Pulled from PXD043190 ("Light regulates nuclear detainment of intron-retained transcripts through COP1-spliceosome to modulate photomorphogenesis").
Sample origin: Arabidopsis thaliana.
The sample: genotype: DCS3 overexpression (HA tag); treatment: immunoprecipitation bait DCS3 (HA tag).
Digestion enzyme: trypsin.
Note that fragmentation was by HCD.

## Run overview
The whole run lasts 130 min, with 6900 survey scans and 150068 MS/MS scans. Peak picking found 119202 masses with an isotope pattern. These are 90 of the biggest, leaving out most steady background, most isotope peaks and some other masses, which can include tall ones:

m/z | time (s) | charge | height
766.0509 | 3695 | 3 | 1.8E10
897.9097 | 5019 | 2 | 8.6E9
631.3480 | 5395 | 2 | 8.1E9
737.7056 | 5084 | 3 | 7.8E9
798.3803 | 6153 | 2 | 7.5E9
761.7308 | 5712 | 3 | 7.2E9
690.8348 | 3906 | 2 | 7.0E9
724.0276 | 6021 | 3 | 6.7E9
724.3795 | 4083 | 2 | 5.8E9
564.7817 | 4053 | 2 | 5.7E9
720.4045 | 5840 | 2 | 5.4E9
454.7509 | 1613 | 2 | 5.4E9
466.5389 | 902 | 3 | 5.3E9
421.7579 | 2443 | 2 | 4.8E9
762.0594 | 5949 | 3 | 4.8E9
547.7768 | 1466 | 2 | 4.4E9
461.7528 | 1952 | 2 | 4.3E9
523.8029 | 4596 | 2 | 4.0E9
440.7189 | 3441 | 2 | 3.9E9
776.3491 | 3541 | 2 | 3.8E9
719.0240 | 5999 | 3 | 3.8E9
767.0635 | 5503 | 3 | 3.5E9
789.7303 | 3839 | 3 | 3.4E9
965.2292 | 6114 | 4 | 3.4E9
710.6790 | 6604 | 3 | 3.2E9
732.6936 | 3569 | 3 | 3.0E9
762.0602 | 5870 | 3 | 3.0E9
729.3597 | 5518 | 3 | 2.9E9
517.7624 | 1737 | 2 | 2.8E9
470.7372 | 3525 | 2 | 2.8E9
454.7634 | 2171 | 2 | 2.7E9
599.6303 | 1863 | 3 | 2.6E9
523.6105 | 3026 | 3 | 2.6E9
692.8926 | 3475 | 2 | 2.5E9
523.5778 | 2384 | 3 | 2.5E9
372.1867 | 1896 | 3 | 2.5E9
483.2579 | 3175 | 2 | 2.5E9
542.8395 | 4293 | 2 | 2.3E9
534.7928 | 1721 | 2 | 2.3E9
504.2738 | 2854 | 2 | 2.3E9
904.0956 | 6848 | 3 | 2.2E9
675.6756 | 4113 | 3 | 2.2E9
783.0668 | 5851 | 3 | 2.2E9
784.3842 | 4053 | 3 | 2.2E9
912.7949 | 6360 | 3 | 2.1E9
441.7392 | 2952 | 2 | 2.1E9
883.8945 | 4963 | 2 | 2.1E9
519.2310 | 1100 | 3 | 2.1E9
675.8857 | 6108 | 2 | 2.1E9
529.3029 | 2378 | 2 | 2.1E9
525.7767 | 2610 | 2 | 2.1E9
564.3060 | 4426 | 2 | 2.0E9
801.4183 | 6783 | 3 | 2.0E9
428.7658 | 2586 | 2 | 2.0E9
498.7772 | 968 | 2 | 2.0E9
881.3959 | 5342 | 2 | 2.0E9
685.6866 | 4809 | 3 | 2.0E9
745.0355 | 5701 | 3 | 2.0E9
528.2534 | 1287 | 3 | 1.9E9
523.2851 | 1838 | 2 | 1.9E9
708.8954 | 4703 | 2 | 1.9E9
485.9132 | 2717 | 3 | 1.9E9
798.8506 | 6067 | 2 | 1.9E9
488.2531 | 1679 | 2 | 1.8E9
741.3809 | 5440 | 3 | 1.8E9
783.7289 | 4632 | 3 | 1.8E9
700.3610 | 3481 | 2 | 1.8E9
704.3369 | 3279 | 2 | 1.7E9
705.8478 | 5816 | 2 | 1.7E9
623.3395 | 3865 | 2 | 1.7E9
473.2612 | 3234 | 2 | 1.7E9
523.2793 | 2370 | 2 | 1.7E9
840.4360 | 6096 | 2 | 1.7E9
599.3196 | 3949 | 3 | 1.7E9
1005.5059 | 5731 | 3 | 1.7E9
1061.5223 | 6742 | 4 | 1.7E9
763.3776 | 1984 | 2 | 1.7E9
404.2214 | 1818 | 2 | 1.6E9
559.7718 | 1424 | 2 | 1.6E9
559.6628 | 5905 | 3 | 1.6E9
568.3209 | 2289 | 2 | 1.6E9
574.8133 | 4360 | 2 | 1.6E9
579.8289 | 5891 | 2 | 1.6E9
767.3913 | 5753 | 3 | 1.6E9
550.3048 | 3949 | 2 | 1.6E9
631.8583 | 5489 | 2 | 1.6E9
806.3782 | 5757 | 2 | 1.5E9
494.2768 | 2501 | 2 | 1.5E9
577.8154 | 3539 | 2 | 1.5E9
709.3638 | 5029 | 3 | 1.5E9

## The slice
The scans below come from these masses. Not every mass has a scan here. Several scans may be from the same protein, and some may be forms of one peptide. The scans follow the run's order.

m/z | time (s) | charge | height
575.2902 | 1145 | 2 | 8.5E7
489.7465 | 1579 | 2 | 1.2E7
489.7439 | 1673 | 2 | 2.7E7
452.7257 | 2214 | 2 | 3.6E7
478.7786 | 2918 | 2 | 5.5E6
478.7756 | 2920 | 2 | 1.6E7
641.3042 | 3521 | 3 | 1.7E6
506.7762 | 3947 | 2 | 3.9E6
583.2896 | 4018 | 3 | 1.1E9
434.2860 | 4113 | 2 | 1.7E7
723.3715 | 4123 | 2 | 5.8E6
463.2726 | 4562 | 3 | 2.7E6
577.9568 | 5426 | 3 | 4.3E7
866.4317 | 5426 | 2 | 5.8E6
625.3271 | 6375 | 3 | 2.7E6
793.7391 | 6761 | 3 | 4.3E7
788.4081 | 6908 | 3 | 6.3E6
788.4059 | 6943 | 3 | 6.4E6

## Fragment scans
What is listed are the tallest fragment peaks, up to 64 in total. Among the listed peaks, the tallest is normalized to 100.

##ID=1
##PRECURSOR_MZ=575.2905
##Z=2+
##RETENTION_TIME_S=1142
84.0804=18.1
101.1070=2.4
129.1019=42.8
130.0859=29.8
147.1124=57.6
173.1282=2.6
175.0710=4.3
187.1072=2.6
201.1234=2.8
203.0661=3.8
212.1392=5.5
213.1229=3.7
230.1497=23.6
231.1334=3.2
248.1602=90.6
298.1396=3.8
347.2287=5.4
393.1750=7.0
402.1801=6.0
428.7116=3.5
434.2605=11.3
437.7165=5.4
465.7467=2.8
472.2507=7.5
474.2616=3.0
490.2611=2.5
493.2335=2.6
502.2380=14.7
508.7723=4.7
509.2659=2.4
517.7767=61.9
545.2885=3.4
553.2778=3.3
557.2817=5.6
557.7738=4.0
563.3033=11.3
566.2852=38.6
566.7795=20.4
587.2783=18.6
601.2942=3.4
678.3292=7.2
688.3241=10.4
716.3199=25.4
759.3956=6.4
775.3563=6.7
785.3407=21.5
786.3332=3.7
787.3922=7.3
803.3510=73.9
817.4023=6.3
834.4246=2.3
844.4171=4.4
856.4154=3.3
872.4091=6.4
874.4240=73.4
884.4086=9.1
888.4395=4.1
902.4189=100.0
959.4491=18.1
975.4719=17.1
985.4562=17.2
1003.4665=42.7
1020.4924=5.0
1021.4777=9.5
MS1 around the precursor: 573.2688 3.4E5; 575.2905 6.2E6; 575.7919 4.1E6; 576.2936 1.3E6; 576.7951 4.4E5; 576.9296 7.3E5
Fragment matches:
147.1124	y1 +K
248.1602	y2 +T
347.2287	y3 +V
434.2605	y4 +S
563.3033	y5 +E
678.3292	y6 +D
834.4246	y7 +R
474.2616	y8^2 +L
517.7767	y9^2 +S
203.0661	b2 +DS
472.2507	b4 +LR
587.2783	b5 +D
716.3199	b6 +E
803.3510	b7 +S
402.1801	b7^2
902.4189	b8 +V
1003.4665	b9 +T
502.2380	b9^2
129.1019	y1-H2O
130.0859	y1-NH3
230.1497	y2-H2O
231.1334	y2-NH3
545.2885	y5-H2O
817.4023	y7-NH3
465.7467	y8-NH3^2
508.7723	y9-H2O^2
509.2659	y9-NH3^2
298.1396	b3-H2O
785.3407	b7-H2O
393.1750	b7-H2O^2
884.4086	b8-H2O
985.4562	b9-H2O
493.2335	b9-H2O^2
175.0710	a2
688.3241	a6
775.3563	a7
874.4240	a8
975.4719	a9
566.2852	prec-H2O^2
566.7795	prec-NH3^2
173.1282	int. SL-CO
187.1072	int. SV
201.1234	int. SL
84.0804	imm K-NH3
101.1070	imm K
Leading candidate: DSLRDESVTK
Confidence in the match: secure
Protein: Importin N-terminal domain-containing protein (AN1_LOCUS12188, A0A654F5A9)

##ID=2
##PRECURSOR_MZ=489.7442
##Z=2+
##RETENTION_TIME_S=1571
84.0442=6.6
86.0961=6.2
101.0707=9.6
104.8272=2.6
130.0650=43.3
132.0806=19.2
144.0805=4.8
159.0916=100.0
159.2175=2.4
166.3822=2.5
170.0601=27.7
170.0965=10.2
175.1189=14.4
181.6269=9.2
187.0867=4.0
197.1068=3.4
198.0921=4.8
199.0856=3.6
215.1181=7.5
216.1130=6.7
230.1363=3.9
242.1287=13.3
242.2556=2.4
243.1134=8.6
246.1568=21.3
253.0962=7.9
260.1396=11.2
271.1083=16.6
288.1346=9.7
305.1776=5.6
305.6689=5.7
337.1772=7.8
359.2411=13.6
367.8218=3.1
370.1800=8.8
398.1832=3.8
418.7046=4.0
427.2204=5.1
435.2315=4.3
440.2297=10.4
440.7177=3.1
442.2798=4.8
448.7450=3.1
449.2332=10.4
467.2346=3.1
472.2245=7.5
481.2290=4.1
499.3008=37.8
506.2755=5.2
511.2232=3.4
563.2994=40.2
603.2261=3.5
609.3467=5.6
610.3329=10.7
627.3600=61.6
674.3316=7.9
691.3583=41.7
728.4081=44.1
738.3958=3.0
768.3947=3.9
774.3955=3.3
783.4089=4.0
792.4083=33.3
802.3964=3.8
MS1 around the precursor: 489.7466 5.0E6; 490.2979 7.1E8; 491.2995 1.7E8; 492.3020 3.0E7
Fragment matches:
175.1189	y1 +R
246.1568	y2 +A
359.2411	y3 +I
506.2755	y4 +M(+15.99)
563.2994	y5 +G
691.3583	y6 +Q
792.4083	y7 +T
288.1346	b2 +WT
442.2798	y4-CH4SO
499.3008	y5-CH4SO
627.3600	y6-CH4SO
674.3316	y6-NH3
728.4081	y7-CH4SO
774.3955	y7-H2O
398.1832	b3-H2O
603.2261	b5-NH3
260.1396	a2
481.2290	prec-NH3^2
84.0442	imm Q-NH3
86.0961	imm L/I
101.0707	imm Q
159.0916	imm W
Leading candidate: WTQGM(+15.99)IAR
Confidence in the match: secure
Protein: Importin N-terminal domain-containing protein (AN1_LOCUS12188, A0A654F5A9)

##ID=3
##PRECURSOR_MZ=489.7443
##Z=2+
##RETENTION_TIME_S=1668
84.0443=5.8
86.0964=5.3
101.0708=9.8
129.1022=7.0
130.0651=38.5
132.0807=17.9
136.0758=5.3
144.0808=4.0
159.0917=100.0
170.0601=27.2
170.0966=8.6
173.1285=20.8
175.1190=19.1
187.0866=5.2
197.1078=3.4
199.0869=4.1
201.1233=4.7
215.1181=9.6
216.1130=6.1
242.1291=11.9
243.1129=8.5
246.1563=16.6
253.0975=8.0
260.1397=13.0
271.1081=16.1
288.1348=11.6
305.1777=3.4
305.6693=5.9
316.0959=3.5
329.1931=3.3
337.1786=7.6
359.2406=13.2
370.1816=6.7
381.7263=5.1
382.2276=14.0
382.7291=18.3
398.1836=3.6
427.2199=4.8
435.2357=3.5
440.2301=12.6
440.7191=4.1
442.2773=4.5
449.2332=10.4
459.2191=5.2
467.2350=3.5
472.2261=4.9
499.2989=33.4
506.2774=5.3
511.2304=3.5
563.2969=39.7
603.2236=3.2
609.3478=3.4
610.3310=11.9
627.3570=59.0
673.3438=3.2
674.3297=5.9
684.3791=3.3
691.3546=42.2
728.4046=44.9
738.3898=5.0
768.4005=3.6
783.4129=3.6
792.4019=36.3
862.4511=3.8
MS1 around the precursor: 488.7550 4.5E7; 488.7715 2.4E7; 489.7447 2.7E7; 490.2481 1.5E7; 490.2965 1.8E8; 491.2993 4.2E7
The same precursor as scan 2, but 2 min later. Recurring here: scan 2's b2, y1, y2, y3, y4, y5, y6 and y7.
Fragment matches:
175.1190	y1 +R
246.1563	y2 +A
359.2406	y3 +I
506.2774	y4 +M(+15.99)
563.2969	y5 +G
691.3546	y6 +Q
792.4019	y7 +T
288.1348	b2 +WT
442.2773	y4-CH4SO
499.2989	y5-CH4SO
627.3570	y6-CH4SO
674.3297	y6-NH3
728.4046	y7-CH4SO
398.1836	b3-H2O
603.2236	b5-NH3
260.1397	a2
84.0443	imm Q-NH3
86.0964	imm L/I
101.0708	imm Q
159.0917	imm W
Leading candidate: WTQGM(+15.99)IAR
Confidence in the match: secure
Protein: Importin N-terminal domain-containing protein (AN1_LOCUS12188, A0A654F5A9)

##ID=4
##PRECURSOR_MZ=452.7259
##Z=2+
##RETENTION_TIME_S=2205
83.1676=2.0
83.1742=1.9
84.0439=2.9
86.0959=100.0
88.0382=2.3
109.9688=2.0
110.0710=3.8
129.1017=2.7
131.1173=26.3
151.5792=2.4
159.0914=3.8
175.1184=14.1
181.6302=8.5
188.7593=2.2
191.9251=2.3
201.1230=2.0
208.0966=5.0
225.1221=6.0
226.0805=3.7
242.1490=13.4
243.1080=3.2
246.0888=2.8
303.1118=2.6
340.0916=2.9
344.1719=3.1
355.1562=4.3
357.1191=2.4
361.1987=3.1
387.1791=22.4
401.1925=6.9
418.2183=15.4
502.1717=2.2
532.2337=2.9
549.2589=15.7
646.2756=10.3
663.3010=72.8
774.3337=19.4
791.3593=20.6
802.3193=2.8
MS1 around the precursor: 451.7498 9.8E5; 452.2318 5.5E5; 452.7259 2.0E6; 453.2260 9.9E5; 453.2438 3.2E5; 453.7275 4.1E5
Fragment matches:
175.1184	y1 +R
361.1987	y2 +W
418.2183	y3 +G
549.2589	y4 +M
663.3010	y5 +N
791.3593	y6 +Q
242.1490	b2 +IQ
344.1719	y2-NH3
401.1925	y3-NH3
532.2337	y4-NH3
646.2756	y5-NH3
774.3337	y6-NH3
225.1221	b2-NH3
243.1080	int. QN
246.0888	int. NM
303.1118	int. NMG
84.0439	imm Q-NH3
86.0959	imm L/I
159.0914	imm W
Leading candidate: IQNMGWR
Confidence in the match: secure
Protein: Photosystem II stability/assembly factor HCF136, chloroplastic (HCF136, O82660)

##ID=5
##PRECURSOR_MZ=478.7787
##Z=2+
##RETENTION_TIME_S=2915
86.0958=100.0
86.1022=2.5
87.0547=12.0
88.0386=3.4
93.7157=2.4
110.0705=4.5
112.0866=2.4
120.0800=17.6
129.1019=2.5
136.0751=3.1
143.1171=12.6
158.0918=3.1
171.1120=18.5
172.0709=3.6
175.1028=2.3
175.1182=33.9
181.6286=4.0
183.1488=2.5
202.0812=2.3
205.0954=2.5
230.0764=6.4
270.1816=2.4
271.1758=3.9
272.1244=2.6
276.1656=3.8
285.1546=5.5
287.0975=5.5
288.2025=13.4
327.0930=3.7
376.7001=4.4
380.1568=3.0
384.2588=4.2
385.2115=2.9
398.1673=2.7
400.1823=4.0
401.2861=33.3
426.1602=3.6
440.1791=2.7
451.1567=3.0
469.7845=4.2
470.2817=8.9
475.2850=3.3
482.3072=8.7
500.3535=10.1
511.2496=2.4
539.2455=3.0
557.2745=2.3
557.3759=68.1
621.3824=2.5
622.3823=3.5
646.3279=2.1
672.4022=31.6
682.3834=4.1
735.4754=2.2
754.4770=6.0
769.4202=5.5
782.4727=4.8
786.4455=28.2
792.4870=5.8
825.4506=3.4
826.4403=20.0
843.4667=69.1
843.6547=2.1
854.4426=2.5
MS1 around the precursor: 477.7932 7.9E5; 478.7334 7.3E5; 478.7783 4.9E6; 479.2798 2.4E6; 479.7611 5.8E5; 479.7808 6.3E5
Fragment matches:
175.1182	y1 +R
288.2025	y2 +L
401.2861	y3 +L
500.3535	y4 +V
557.3759	y5 +G
672.4022	y6 +D
786.4455	y7 +N
843.4667	y8 +G
171.1120	b2 +LG
285.1546	b3 +N
400.1823	b4 +D
158.0918	y1-NH3
271.1758	y2-NH3
384.2588	y3-NH3
769.4202	y7-NH3
385.2115	y7-NH3^2
825.4506	y8-H2O
826.4403	y8-NH3
440.1791	b5-NH3
539.2455	b6-NH3
143.1171	a2
172.0709	int. GN
202.0812	int. ND-CO
230.0764	int. ND
270.1816	int. GVL
272.1244	int. DGV
287.0975	int. GND
86.0958	imm L/I
87.0547	imm N
88.0386	imm D
112.0866	imm R-NH3
Leading candidate: LGNDGVLLR
Confidence in the match: secure
Protein: Photosystem II stability/assembly factor HCF136, chloroplastic (HCF136, O82660)

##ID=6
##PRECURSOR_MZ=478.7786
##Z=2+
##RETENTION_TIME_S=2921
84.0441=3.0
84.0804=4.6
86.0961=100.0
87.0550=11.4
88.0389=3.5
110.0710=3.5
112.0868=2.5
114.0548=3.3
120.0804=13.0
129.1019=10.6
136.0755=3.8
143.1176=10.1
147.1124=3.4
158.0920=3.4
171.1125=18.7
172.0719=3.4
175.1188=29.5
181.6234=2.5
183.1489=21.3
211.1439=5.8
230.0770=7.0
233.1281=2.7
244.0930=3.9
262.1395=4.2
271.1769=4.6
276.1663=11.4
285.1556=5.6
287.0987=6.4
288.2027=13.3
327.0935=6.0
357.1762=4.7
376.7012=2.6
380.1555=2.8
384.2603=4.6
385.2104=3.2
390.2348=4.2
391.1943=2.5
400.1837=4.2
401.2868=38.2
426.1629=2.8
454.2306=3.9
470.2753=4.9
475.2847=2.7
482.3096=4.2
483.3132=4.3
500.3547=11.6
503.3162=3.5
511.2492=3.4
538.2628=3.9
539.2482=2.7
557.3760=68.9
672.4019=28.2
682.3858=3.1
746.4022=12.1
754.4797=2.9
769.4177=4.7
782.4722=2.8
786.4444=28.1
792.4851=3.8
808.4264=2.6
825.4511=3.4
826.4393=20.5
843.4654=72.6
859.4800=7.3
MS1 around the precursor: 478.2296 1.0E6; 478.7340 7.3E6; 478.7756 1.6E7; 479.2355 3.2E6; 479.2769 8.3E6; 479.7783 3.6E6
The same precursor as scan 5 and at about the same time. Recurring here: that scan's y1, y2, y3, y4, y5, y6, y7 and y8.
Fragment matches:
175.1188	y1 +R
288.2027	y2 +L
401.2868	y3 +L
500.3547	y4 +V
557.3760	y5 +G
672.4019	y6 +D
786.4444	y7 +N
843.4654	y8 +G
171.1125	b2 +LG
285.1556	b3 +N
400.1837	b4 +D
158.0920	y1-NH3
271.1769	y2-NH3
384.2603	y3-NH3
769.4177	y7-NH3
385.2104	y7-NH3^2
825.4511	y8-H2O
826.4393	y8-NH3
538.2628	b6-H2O
539.2482	b6-NH3
143.1176	a2
172.0719	int. GN
230.0770	int. ND
287.0987	int. GND
86.0961	imm L/I
87.0550	imm N
88.0389	imm D
112.0868	imm R-NH3
Leading candidate: LGNDGVLLR
Confidence in the match: secure
Protein: Photosystem II stability/assembly factor HCF136, chloroplastic (HCF136, O82660)

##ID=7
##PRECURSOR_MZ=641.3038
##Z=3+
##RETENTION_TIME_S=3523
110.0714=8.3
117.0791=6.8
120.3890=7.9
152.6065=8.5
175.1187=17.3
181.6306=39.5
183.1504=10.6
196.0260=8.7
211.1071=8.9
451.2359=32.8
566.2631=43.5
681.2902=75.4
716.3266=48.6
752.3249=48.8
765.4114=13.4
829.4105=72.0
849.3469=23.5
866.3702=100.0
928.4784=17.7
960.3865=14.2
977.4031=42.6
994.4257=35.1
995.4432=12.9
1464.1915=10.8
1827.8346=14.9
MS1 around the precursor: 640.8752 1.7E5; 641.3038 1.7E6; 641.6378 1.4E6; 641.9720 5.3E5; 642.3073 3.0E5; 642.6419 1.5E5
Fragment matches:
175.1187	y1 +R
451.2359	y3 +IM(+31.99)
566.2631	y4 +D
681.2902	y5 +D
752.3249	y6 +A
866.3702	y7 +N
994.4257	y8 +Q
716.3266	b6
829.4105	b7 +I
928.4784	b8 +V
849.3469	y7-NH3
977.4031	y8-NH3
765.4114	b7-CH4SO
Leading candidate: DDM(+15.99)KPIIVQNADDIM(+31.99)R
Confidence in the match: probable
Protein: Importin N-terminal domain-containing protein (AN1_LOCUS12188, A0A654F5A9)

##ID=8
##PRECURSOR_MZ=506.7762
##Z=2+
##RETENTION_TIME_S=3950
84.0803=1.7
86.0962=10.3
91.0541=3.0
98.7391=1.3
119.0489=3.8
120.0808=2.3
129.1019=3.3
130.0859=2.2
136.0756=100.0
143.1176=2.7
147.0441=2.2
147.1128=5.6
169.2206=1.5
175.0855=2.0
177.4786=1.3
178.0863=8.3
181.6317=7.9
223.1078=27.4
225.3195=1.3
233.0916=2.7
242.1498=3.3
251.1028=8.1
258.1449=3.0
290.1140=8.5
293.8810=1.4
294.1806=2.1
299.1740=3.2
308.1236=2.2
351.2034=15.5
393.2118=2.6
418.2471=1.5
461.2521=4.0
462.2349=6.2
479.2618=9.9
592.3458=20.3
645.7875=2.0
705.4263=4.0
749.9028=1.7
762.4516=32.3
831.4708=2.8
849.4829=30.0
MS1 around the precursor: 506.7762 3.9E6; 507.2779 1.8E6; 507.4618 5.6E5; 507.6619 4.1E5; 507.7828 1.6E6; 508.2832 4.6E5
Fragment matches:
147.1128	y1 +K
294.1806	y2 +F
351.2034	y3 +G
479.2618	y4 +Q
592.3458	y5 +L
705.4263	y6 +I
762.4516	y7 +G
849.4829	y8 +S
251.1028	b2 +YS
308.1236	b3 +G
129.1019	y1-H2O
130.0859	y1-NH3
461.2521	y4-H2O
462.2349	y4-NH3
831.4708	y8-H2O
233.0916	b2-H2O
290.1140	b3-H2O
223.1078	a2
242.1498	int. LQ
258.1449	int. SGI
299.1740	int. LQG
84.0803	imm K-NH3
86.0962	imm L/I
120.0808	imm F
136.0756	imm Y
Leading candidate: YSGILQGFK
Confidence in the match: secure
Protein: Importin N-terminal domain-containing protein (AN1_LOCUS12188, A0A654F5A9)

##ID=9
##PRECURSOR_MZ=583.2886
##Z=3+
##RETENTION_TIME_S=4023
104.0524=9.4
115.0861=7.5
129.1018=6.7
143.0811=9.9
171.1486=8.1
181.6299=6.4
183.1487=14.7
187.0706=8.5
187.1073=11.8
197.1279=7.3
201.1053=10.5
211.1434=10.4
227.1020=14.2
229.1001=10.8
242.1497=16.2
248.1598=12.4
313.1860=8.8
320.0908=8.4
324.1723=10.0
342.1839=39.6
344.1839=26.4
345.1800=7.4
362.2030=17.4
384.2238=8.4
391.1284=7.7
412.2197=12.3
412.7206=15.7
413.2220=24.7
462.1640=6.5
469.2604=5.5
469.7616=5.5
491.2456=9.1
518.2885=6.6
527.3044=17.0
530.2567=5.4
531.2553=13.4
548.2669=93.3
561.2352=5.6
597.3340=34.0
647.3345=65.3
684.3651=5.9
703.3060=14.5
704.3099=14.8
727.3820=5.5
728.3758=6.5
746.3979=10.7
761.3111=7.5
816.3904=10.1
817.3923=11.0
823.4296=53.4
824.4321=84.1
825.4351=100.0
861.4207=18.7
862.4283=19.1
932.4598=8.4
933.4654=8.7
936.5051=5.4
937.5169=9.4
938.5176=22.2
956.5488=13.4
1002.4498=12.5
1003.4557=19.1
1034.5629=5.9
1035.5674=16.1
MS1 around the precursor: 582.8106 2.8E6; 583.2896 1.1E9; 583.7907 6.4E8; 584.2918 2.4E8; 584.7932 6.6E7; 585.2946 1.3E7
Fragment matches:
248.1598	y2 +TK
362.2030	y3 +N
491.2456	y4 +E
548.2669	y5 +G
647.3345	y6 +V
324.1723	y6^2
746.3979	y7 +V
861.4207	y8 +D
932.4598	y9 +A
143.0811	b2 +AA
242.1497	b3 +V
313.1860	b4 +A
384.2238	b5 +A
531.2553	b6 +M(+15.99)
703.3060	b8 +GD
816.3904	b9 +L
1002.4498	b11 +AD
129.1018	y1-H2O
345.1800	y3-NH3
530.2567	y5-H2O
823.4296	b10-CH4SO
115.0861	a2
320.0908	int. M(+15.99)GD
391.1284	int. AM(+15.99)GD
104.0524	imm M
862.4283	y8 isotope
933.4654	y9 isotope
Leading candidate: AAVAAM(+15.99)GDLADVVGENTK
Confidence in the match: secure
Protein: Importin N-terminal domain-containing protein (AN1_LOCUS12188, A0A654F5A9)

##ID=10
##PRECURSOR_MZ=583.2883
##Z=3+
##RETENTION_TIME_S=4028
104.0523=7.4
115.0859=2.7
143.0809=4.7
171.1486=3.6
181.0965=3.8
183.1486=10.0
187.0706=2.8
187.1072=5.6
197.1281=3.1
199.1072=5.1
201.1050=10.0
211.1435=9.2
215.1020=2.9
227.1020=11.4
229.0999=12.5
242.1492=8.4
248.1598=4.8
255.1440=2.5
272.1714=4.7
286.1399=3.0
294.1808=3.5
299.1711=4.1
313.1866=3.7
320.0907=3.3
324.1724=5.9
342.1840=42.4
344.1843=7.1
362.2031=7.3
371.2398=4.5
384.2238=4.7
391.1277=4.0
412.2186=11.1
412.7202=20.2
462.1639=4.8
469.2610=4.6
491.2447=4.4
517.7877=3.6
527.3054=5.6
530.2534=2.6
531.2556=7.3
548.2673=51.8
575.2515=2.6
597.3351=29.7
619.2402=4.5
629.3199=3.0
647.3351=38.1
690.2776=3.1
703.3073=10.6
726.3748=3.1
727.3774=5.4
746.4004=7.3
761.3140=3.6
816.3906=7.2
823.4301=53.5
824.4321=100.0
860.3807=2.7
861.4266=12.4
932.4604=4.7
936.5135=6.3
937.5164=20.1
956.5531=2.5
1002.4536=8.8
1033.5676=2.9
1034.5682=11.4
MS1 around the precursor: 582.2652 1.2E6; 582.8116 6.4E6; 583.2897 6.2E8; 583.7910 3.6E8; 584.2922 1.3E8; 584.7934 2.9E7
Same precursor as scan 9 and at about the same time. Shared peaks include that scan's y3, y4, y5, y6, y6^2, y7, y8 and y9.
Fragment matches:
248.1598	y2 +TK
362.2031	y3 +N
491.2447	y4 +E
548.2673	y5 +G
647.3351	y6 +V
324.1724	y6^2
746.4004	y7 +V
861.4266	y8 +D
932.4604	y9 +A
143.0809	b2 +AA
242.1492	b3 +V
313.1866	b4 +A
384.2238	b5 +A
531.2556	b6 +M(+15.99)
703.3073	b8 +GD
816.3906	b9 +L
1002.4536	b11 +AD
530.2534	y5-H2O
629.3199	y6-H2O
823.4301	b10-CH4SO
115.0859	a2
286.1399	int. GDL
320.0907	int. M(+15.99)GD
391.1277	int. AM(+15.99)GD
104.0523	imm M
Leading candidate: AAVAAM(+15.99)GDLADVVGENTK
Confidence in the match: secure
Protein: Importin N-terminal domain-containing protein (AN1_LOCUS12188, A0A654F5A9)

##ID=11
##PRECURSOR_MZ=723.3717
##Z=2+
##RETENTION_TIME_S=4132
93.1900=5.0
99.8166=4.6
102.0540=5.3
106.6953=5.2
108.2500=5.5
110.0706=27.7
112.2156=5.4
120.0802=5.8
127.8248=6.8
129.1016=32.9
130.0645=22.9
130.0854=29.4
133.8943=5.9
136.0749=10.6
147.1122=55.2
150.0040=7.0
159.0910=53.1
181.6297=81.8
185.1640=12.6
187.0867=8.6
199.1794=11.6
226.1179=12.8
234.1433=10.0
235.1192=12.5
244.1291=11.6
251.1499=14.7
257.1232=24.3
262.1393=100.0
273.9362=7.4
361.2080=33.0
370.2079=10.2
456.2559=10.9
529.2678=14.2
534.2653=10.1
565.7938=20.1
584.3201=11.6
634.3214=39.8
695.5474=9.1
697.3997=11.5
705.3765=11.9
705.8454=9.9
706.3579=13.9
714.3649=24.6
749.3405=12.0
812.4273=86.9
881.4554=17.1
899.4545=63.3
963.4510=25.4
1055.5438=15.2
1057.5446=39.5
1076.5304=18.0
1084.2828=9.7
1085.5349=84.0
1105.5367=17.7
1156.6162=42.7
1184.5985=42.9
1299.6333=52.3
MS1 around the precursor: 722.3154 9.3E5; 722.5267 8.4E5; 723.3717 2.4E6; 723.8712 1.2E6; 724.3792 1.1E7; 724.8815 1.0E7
Fragment matches:
147.1122	y1 +K
262.1393	y2 +D
361.2080	y3 +V
634.3214	y5 +SW
749.3405	y6 +D
456.2559	b4
584.3201	b5 +Q
697.3997	b6 +L
812.4273	b7 +D
899.4545	b8 +S
1085.5349	b9 +W
1184.5985	b10 +V
1299.6333	b11 +D
129.1016	y1-H2O
130.0854	y1-NH3
244.1291	y2-H2O
529.2678	y4-H2O
881.4554	b8-H2O
534.2653	b9-H2O^2
1057.5446	a9
1156.6162	a10
714.3649	prec-H2O^2
159.0910	imm W
Leading candidate: ALRDQLDSWVDK
Confidence in the match: secure
Protein: 26S proteasome non-ATPase regulatory subunit 13 homolog A (RPN9A, Q8RWF0)

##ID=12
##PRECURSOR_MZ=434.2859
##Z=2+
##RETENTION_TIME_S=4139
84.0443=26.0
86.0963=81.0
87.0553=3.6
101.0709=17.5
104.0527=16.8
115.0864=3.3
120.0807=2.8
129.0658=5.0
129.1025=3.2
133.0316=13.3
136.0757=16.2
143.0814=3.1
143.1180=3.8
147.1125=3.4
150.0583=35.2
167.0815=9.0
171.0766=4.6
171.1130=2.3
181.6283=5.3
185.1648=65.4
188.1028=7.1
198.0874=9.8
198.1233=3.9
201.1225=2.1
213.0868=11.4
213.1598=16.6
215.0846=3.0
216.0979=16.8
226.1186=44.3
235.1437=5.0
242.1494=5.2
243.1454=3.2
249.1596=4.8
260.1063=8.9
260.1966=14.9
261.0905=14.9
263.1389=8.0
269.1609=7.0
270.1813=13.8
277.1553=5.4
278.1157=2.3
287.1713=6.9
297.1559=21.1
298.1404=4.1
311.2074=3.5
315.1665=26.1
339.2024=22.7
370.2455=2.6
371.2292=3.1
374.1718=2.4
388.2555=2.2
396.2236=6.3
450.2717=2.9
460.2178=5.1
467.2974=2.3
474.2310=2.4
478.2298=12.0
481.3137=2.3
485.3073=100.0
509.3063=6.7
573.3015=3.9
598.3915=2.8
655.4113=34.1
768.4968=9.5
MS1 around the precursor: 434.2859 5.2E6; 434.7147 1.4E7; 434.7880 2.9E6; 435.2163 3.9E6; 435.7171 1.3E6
Fragment matches:
147.1125	y1 +K
260.1966	y2 +I
388.2555	y3 +Q
485.3073	y4 +P
598.3915	y5 +I
655.4113	y6 +G
768.4968	y7 +L
213.1598	b2 +VL
270.1813	b3 +G
129.1025	y1-H2O
370.2455	y3-H2O
371.2292	y3-NH3
467.2974	y4-H2O
185.1648	a2
143.1180	int. LG-CO
171.1130	int. LG
198.1233	int. PQ-CO
226.1186	int. PQ
242.1494	int. QI
339.2024	int. IPQ
396.2236	int. GIPQ
84.0443	imm Q-NH3
86.0963	imm L/I
101.0709	imm Q
Leading candidate: VLGIPQIK
Confidence in the match: secure
Protein: 26S proteasome non-ATPase regulatory subunit 13 homolog A (RPN9A, Q8RWF0) (or a close relative)

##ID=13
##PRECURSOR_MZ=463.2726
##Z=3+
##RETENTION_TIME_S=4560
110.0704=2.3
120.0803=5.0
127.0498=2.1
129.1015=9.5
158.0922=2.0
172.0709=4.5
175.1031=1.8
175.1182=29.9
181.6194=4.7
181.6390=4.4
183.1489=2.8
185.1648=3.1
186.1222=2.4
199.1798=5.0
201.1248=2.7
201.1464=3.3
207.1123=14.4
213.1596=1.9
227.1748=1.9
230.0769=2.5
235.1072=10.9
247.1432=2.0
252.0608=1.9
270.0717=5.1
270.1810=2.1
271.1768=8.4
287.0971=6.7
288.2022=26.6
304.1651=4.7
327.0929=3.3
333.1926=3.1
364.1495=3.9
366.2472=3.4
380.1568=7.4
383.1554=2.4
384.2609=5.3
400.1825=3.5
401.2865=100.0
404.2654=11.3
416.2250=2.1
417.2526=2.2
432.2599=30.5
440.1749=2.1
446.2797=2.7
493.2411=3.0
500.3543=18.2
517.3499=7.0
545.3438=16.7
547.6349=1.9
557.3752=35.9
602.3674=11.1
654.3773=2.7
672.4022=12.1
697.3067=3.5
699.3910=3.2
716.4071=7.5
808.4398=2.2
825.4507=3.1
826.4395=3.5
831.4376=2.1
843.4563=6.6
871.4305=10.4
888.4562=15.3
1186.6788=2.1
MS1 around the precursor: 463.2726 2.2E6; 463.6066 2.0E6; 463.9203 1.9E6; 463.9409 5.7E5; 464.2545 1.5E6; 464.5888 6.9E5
Against scan 5, this peptide measures about 431.25 Da heavier. The peaks in common include that scan's y1, y2, y3, y4, y5 and y6. Moved by the same mass: scan 5's b2 to 602.3674 (b6 here), b3 to 716.4071 (b7 here), b4 to 831.4376 (b8 here).
Fragment matches:
175.1182	y1 +R
288.2022	y2 +L
401.2865	y3 +L
201.1464	y3^2
500.3543	y4 +V
557.3752	y5 +G
672.4022	y6 +D
186.1222	b2 +KG
333.1926	b3 +F
432.2599	b4 +V
545.3438	b5 +L
602.3674	b6 +G
716.4071	b7 +N
831.4376	b8 +D
416.2250	b8^2
888.4562	b9 +G
158.0922	y1-NH3
271.1768	y2-NH3
384.2609	y3-NH3
825.4507	y8-H2O
826.4395	y8-NH3
871.4305	b9-NH3
404.2654	a4
517.3499	a5
172.0709	int. GN
185.1648	int. VL-CO
199.1798	int. LL-CO
213.1596	int. VL
227.1748	int. LL
230.0769	int. ND
247.1432	int. FV
270.1810	int. VLG
287.0971	int. GND
304.1651	int. GFV
400.1825	int. LGND
120.0803	imm F
Leading candidate: KGFVLGNDGVLLR
Confidence in the match: secure
Protein: Photosystem II stability/assembly factor HCF136, chloroplastic (HCF136, O82660)

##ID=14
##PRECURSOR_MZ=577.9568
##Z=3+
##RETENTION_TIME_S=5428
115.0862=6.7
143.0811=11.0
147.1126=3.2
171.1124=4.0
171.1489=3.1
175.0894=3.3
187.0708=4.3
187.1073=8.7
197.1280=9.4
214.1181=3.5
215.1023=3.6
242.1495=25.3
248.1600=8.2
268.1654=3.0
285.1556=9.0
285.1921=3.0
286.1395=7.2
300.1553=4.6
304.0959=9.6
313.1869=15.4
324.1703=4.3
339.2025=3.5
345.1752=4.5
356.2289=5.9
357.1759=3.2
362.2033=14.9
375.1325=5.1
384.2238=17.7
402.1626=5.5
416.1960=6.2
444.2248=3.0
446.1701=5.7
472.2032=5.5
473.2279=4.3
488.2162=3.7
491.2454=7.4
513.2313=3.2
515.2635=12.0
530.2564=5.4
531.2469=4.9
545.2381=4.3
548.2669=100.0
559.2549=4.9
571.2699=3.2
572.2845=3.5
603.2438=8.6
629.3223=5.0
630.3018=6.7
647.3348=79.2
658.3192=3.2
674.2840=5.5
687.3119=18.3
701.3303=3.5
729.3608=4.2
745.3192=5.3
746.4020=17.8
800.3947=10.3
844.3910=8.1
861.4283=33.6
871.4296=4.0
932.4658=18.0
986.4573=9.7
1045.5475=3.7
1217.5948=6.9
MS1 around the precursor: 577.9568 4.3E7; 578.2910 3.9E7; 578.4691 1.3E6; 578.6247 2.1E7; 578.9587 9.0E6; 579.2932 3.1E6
Compared with scan 10, the neutral mass is about 15.99 Da lighter. Shared peaks include scan 10's y3, y4, y5, y6, y6^2, y7, y8 and y9. Shifted by that mass: that scan's b6 to 515.2635, b8 to 687.3119, b9 to 800.3947, b11 to 986.4573.
Fragment matches:
147.1126	y1 +K
248.1600	y2 +T
362.2033	y3 +N
491.2454	y4 +E
548.2669	y5 +G
647.3348	y6 +V
324.1703	y6^2
746.4020	y7 +V
861.4283	y8 +D
932.4658	y9 +A
1045.5475	y10 +L
1217.5948	y12 +GD
143.0811	b2 +AA
242.1495	b3 +V
313.1869	b4 +A
384.2238	b5 +A
515.2635	b6 +M
572.2845	b7 +G
687.3119	b8 +D
800.3947	b9 +L
871.4296	b10 +A
986.4573	b11 +D
345.1752	y3-NH3
530.2564	y5-H2O
629.3223	y6-H2O
630.3018	y6-NH3
701.3303	y14-H2O^2
115.0862	a2
285.1921	a4
356.2289	a5
171.1124	int. AV
187.0708	int. AD
187.1073	int. DV-CO
215.1023	int. DV
286.1395	int. GDL
300.1553	int. DLA
304.0959	int. MGD
357.1759	int. GDLA
375.1325	int. AMGD
402.1626	int. GENT
Leading candidate: AAVAAMGDLADVVGENTK
Confidence in the match: secure
Protein: Importin N-terminal domain-containing protein (AN1_LOCUS12188, A0A654F5A9)

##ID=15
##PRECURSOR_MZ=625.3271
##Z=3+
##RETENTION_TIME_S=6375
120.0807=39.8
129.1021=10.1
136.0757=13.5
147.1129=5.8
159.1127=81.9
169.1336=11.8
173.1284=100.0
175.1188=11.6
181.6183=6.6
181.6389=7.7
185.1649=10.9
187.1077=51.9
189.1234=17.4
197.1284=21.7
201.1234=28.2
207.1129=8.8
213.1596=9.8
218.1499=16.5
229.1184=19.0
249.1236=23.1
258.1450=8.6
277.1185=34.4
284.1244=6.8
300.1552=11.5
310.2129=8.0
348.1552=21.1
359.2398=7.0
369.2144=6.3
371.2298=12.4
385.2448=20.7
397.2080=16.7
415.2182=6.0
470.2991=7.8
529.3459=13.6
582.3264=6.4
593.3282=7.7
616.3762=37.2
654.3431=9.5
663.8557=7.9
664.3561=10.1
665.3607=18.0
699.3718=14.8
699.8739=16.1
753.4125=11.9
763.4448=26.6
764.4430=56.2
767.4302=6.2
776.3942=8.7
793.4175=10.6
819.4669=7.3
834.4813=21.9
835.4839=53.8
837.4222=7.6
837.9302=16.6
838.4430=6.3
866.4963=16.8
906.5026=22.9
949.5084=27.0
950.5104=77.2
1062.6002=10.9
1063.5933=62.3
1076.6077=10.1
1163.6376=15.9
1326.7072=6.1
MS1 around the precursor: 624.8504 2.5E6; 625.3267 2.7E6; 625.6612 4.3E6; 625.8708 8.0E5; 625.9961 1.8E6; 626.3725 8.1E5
Fragment matches:
147.1129	y1 +K
218.1499	y2 +A
665.3607	y6
793.4175	y7 +Q
397.2080	y7^2
906.5026	y8 +L
1076.6077	y10 +GI
1163.6376	y11 +S
582.3264	y11^2
1326.7072	y12 +Y
663.8557	y12^2
699.3718	y13^2 +A
837.4222	y15^2 +FE
201.1234	b2 +SI
129.1021	y1-H2O
776.3942	y7-NH3
173.1284	a2
258.1450	int. SGI
348.1552	int. FEA
371.2298	int. SGIL
120.0807	imm F
136.0757	imm Y
664.3561	y12^2 isotope
699.8739	y13^2 isotope
Leading candidate: SIFEAYSGILQGFKDAK
Confidence in the match: secure
Protein: Importin N-terminal domain-containing protein (AN1_LOCUS12188, A0A654F5A9)

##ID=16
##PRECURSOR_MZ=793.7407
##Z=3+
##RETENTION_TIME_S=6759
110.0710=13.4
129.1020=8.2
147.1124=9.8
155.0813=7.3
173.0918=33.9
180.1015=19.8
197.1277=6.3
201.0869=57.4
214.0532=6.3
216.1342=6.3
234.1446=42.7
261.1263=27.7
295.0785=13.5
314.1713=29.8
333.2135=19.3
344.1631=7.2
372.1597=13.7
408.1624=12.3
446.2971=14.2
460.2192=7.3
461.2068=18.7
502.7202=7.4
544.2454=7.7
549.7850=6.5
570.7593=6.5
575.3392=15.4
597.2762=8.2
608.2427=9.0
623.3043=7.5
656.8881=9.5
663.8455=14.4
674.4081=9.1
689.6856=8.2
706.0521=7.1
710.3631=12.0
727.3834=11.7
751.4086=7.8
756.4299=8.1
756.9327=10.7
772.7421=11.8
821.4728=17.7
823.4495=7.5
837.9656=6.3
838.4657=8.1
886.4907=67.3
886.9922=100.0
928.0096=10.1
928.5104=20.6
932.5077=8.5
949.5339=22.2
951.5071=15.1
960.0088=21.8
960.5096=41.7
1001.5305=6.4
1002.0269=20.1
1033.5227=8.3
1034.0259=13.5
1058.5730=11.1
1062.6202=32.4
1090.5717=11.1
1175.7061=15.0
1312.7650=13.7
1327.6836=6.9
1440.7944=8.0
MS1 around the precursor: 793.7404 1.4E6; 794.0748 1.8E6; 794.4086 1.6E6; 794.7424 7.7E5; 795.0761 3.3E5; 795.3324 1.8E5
Fragment matches:
147.1124	y1 +K
234.1446	y2 +S
333.2135	y3 +V
446.2971	y4 +L
575.3392	y5 +E
674.4081	y6 +V
821.4728	y7 +F
949.5339	y8 +Q
1062.6202	y9 +L
1175.7061	y10 +L
1312.7650	y11 +H
656.8881	y11^2
756.4299	y13^2 +AQ
837.9656	y14^2 +Y
886.4907	y15^2 +P
960.0088	y16^2 +M(+15.99)
1033.5227	y17^2 +M(+15.99)
201.0869	b2 +AE
314.1713	b3 +L
461.2068	b4 +M(+15.99)
608.2427	b5 +M(+15.99)
129.1020	y1-H2O
216.1342	y2-H2O
932.5077	y8-NH3
928.0096	y16-CH4SO^2
1001.5305	y17-CH4SO^2
544.2454	b5-CH4SO
173.0918	a2
261.1263	int. LM(+15.99)
295.0785	int. M(+15.99)M(+15.99)
408.1624	int. LM(+15.99)M(+15.99)
460.2192	int. PYAQ
597.2762	int. PYAQH
710.3631	int. PYAQHL
110.0710	imm H
756.9327	y13^2 isotope
838.4657	y14^2 isotope
886.9922	y15^2 isotope
928.5104	y16-CH4SO^2 isotope
960.5096	y16^2 isotope
1034.0259	y17^2 isotope
Leading candidate: AELM(+15.99)M(+15.99)PYAQHLLQFVELVSK
Confidence in the match: secure
Protein: Importin N-terminal domain-containing protein (AN1_LOCUS12188, A0A654F5A9)

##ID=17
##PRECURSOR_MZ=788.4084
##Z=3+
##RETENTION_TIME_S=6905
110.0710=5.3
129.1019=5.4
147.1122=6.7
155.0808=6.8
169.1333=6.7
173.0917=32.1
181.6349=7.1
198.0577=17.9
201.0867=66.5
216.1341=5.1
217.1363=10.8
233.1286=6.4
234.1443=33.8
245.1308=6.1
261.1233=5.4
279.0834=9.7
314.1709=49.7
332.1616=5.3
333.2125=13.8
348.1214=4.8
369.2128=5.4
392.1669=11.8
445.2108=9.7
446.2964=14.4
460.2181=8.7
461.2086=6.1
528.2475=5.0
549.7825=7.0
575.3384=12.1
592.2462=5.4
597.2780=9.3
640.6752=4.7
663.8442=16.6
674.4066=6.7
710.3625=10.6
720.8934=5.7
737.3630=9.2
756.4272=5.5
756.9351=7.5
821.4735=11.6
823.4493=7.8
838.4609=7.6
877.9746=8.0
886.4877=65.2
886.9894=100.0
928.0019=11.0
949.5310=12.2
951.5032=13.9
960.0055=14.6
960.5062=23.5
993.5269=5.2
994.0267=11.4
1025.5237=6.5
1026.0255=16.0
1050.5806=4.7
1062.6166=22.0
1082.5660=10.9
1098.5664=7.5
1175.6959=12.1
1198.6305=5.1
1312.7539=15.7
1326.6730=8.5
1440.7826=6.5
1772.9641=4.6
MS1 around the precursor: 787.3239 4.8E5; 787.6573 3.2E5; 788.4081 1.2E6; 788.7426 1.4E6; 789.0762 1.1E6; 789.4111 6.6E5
Against scan 16, the neutral mass is about 16.00 Da lighter. The peaks in common include that scan's y7, y8, y9, y10, y11, y13^2, y15^2 and y16^2. Moved by the same mass, divided by the ion's charge: that scan's b4 to 445.2108, b5 to 592.2462, y17^2 to 1025.5237.
Fragment matches:
147.1122	y1 +K
234.1443	y2 +S
333.2125	y3 +V
446.2964	y4 +L
575.3384	y5 +E
674.4066	y6 +V
821.4735	y7 +F
949.5310	y8 +Q
1062.6166	y9 +L
1175.6959	y10 +L
1312.7539	y11 +H
756.4272	y13^2 +AQ
886.4877	y15^2 +PY
960.0055	y16^2 +M(+15.99)
1025.5237	y17^2 +M
201.0867	b2 +AE
314.1709	b3 +L
445.2108	b4 +M
592.2462	b5 +M(+15.99)
129.1019	y1-H2O
216.1341	y2-H2O
877.9746	y15-NH3^2
928.0019	y16-CH4SO^2
993.5269	y17-CH4SO^2
528.2475	b5-CH4SO
173.0917	a2
217.1363	int. LM-CO
233.1286	int. PY-CO
245.1308	int. LM
261.1233	int. PY
279.0834	int. MM(+15.99)
332.1616	int. PYA
392.1669	int. LMM(+15.99)
460.2181	int. PYAQ
597.2780	int. PYAQH
710.3625	int. PYAQHL
110.0710	imm H
756.9351	y13^2 isotope
886.9894	y15^2 isotope
960.5062	y16^2 isotope
994.0267	y17-CH4SO^2 isotope
Leading candidate: AELMM(+15.99)PYAQHLLQFVELVSK
Confidence in the match: secure
Protein: Importin N-terminal domain-containing protein (AN1_LOCUS12188, A0A654F5A9)

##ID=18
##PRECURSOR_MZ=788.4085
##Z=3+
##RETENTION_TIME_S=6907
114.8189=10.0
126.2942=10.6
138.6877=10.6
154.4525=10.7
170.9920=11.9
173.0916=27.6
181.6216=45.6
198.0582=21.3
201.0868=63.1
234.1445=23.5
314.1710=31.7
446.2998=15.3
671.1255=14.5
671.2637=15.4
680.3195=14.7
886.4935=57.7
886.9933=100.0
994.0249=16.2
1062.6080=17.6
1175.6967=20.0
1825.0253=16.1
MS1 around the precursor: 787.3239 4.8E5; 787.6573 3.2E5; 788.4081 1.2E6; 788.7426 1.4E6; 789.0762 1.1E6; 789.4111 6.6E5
The same precursor as scan 17 and at about the same time. Recurring here: scan 17's b2, b3, y2, y4, y9, y10 and y15^2.
Fragment matches:
234.1445	y2 +SK
446.2998	y4 +LV
1062.6080	y9
1175.6967	y10 +L
886.4935	y15^2
201.0868	b2 +AE
314.1710	b3 +L
173.0916	a2
886.9933	y15^2 isotope
Leading candidate: AELMM(+15.99)PYAQHLLQFVELVSK
Confidence in the match: uncertain
Alternative assignments: AELM(+15.99)MPYAQHLLQFVELVSK [outside chance]
The fragments leave the site open.
Protein: Importin N-terminal domain-containing protein (AN1_LOCUS12188, A0A654F5A9)

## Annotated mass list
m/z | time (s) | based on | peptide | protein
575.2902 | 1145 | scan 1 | DSLRDESVTK | Importin N-terminal domain-containing protein (A0A654F5A9)
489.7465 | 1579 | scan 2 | WTQGM(+15.99)IAR | Importin N-terminal domain-containing protein (A0A654F5A9)
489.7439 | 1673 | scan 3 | WTQGM(+15.99)IAR | Importin N-terminal domain-containing protein (A0A654F5A9)
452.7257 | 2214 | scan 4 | IQNMGWR | HCF136
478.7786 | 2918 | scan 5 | LGNDGVLLR | HCF136
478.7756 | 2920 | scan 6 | LGNDGVLLR | HCF136
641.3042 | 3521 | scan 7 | DDM(+15.99)KPIIVQNADDIM(+31.99)R | Importin N-terminal domain-containing protein (A0A654F5A9)
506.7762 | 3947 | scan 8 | YSGILQGFK | Importin N-terminal domain-containing protein (A0A654F5A9)
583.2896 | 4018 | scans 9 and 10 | AAVAAM(+15.99)GDLADVVGENTK | Importin N-terminal domain-containing protein (A0A654F5A9)
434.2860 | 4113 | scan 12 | VLGIPQIK | RPN9A (or a close relative)
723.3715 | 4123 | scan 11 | ALRDQLDSWVDK | RPN9A
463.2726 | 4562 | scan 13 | KGFVLGNDGVLLR | HCF136
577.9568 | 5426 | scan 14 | AAVAAMGDLADVVGENTK | Importin N-terminal domain-containing protein (A0A654F5A9)
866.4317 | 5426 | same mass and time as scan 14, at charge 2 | AAVAAMGDLADVVGENTK | Importin N-terminal domain-containing protein (A0A654F5A9)
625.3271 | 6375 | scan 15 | SIFEAYSGILQGFKDAK | Importin N-terminal domain-containing protein (A0A654F5A9)
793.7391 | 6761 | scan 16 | AELM(+15.99)M(+15.99)PYAQHLLQFVELVSK | Importin N-terminal domain-containing protein (A0A654F5A9)
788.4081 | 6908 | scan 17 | AELMM(+15.99)PYAQHLLQFVELVSK | Importin N-terminal domain-containing protein (A0A654F5A9)
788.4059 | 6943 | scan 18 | AELMM(+15.99)PYAQHLLQFVELVSK (site uncertain) | Importin N-terminal domain-containing protein (A0A654F5A9)

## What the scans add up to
- Scans 1, 2, 3, 7, 8, 9, 10, 14, 15, 16, 17 and 18: 7 peptides of Importin N-terminal domain-containing protein (AN1_LOCUS12188, A0A654F5A9). These scans cover residues 597-612, 767-783, 785-832 and 862-869 of its 872 residues.
- Scans 4, 5, 6 and 13: 3 peptides of Photosystem II stability/assembly factor HCF136, chloroplastic (HCF136, O82660). These scans cover residues 291-297 and 388-400 of its 403 residues.
- Scans 11 and 12: 2 peptides of 26S proteasome non-ATPase regulatory subunit 13 homolog A (RPN9A, Q8RWF0). These scans cover residues 349-368 of its 386 residues. 1 of the peptides could also come from a close relative.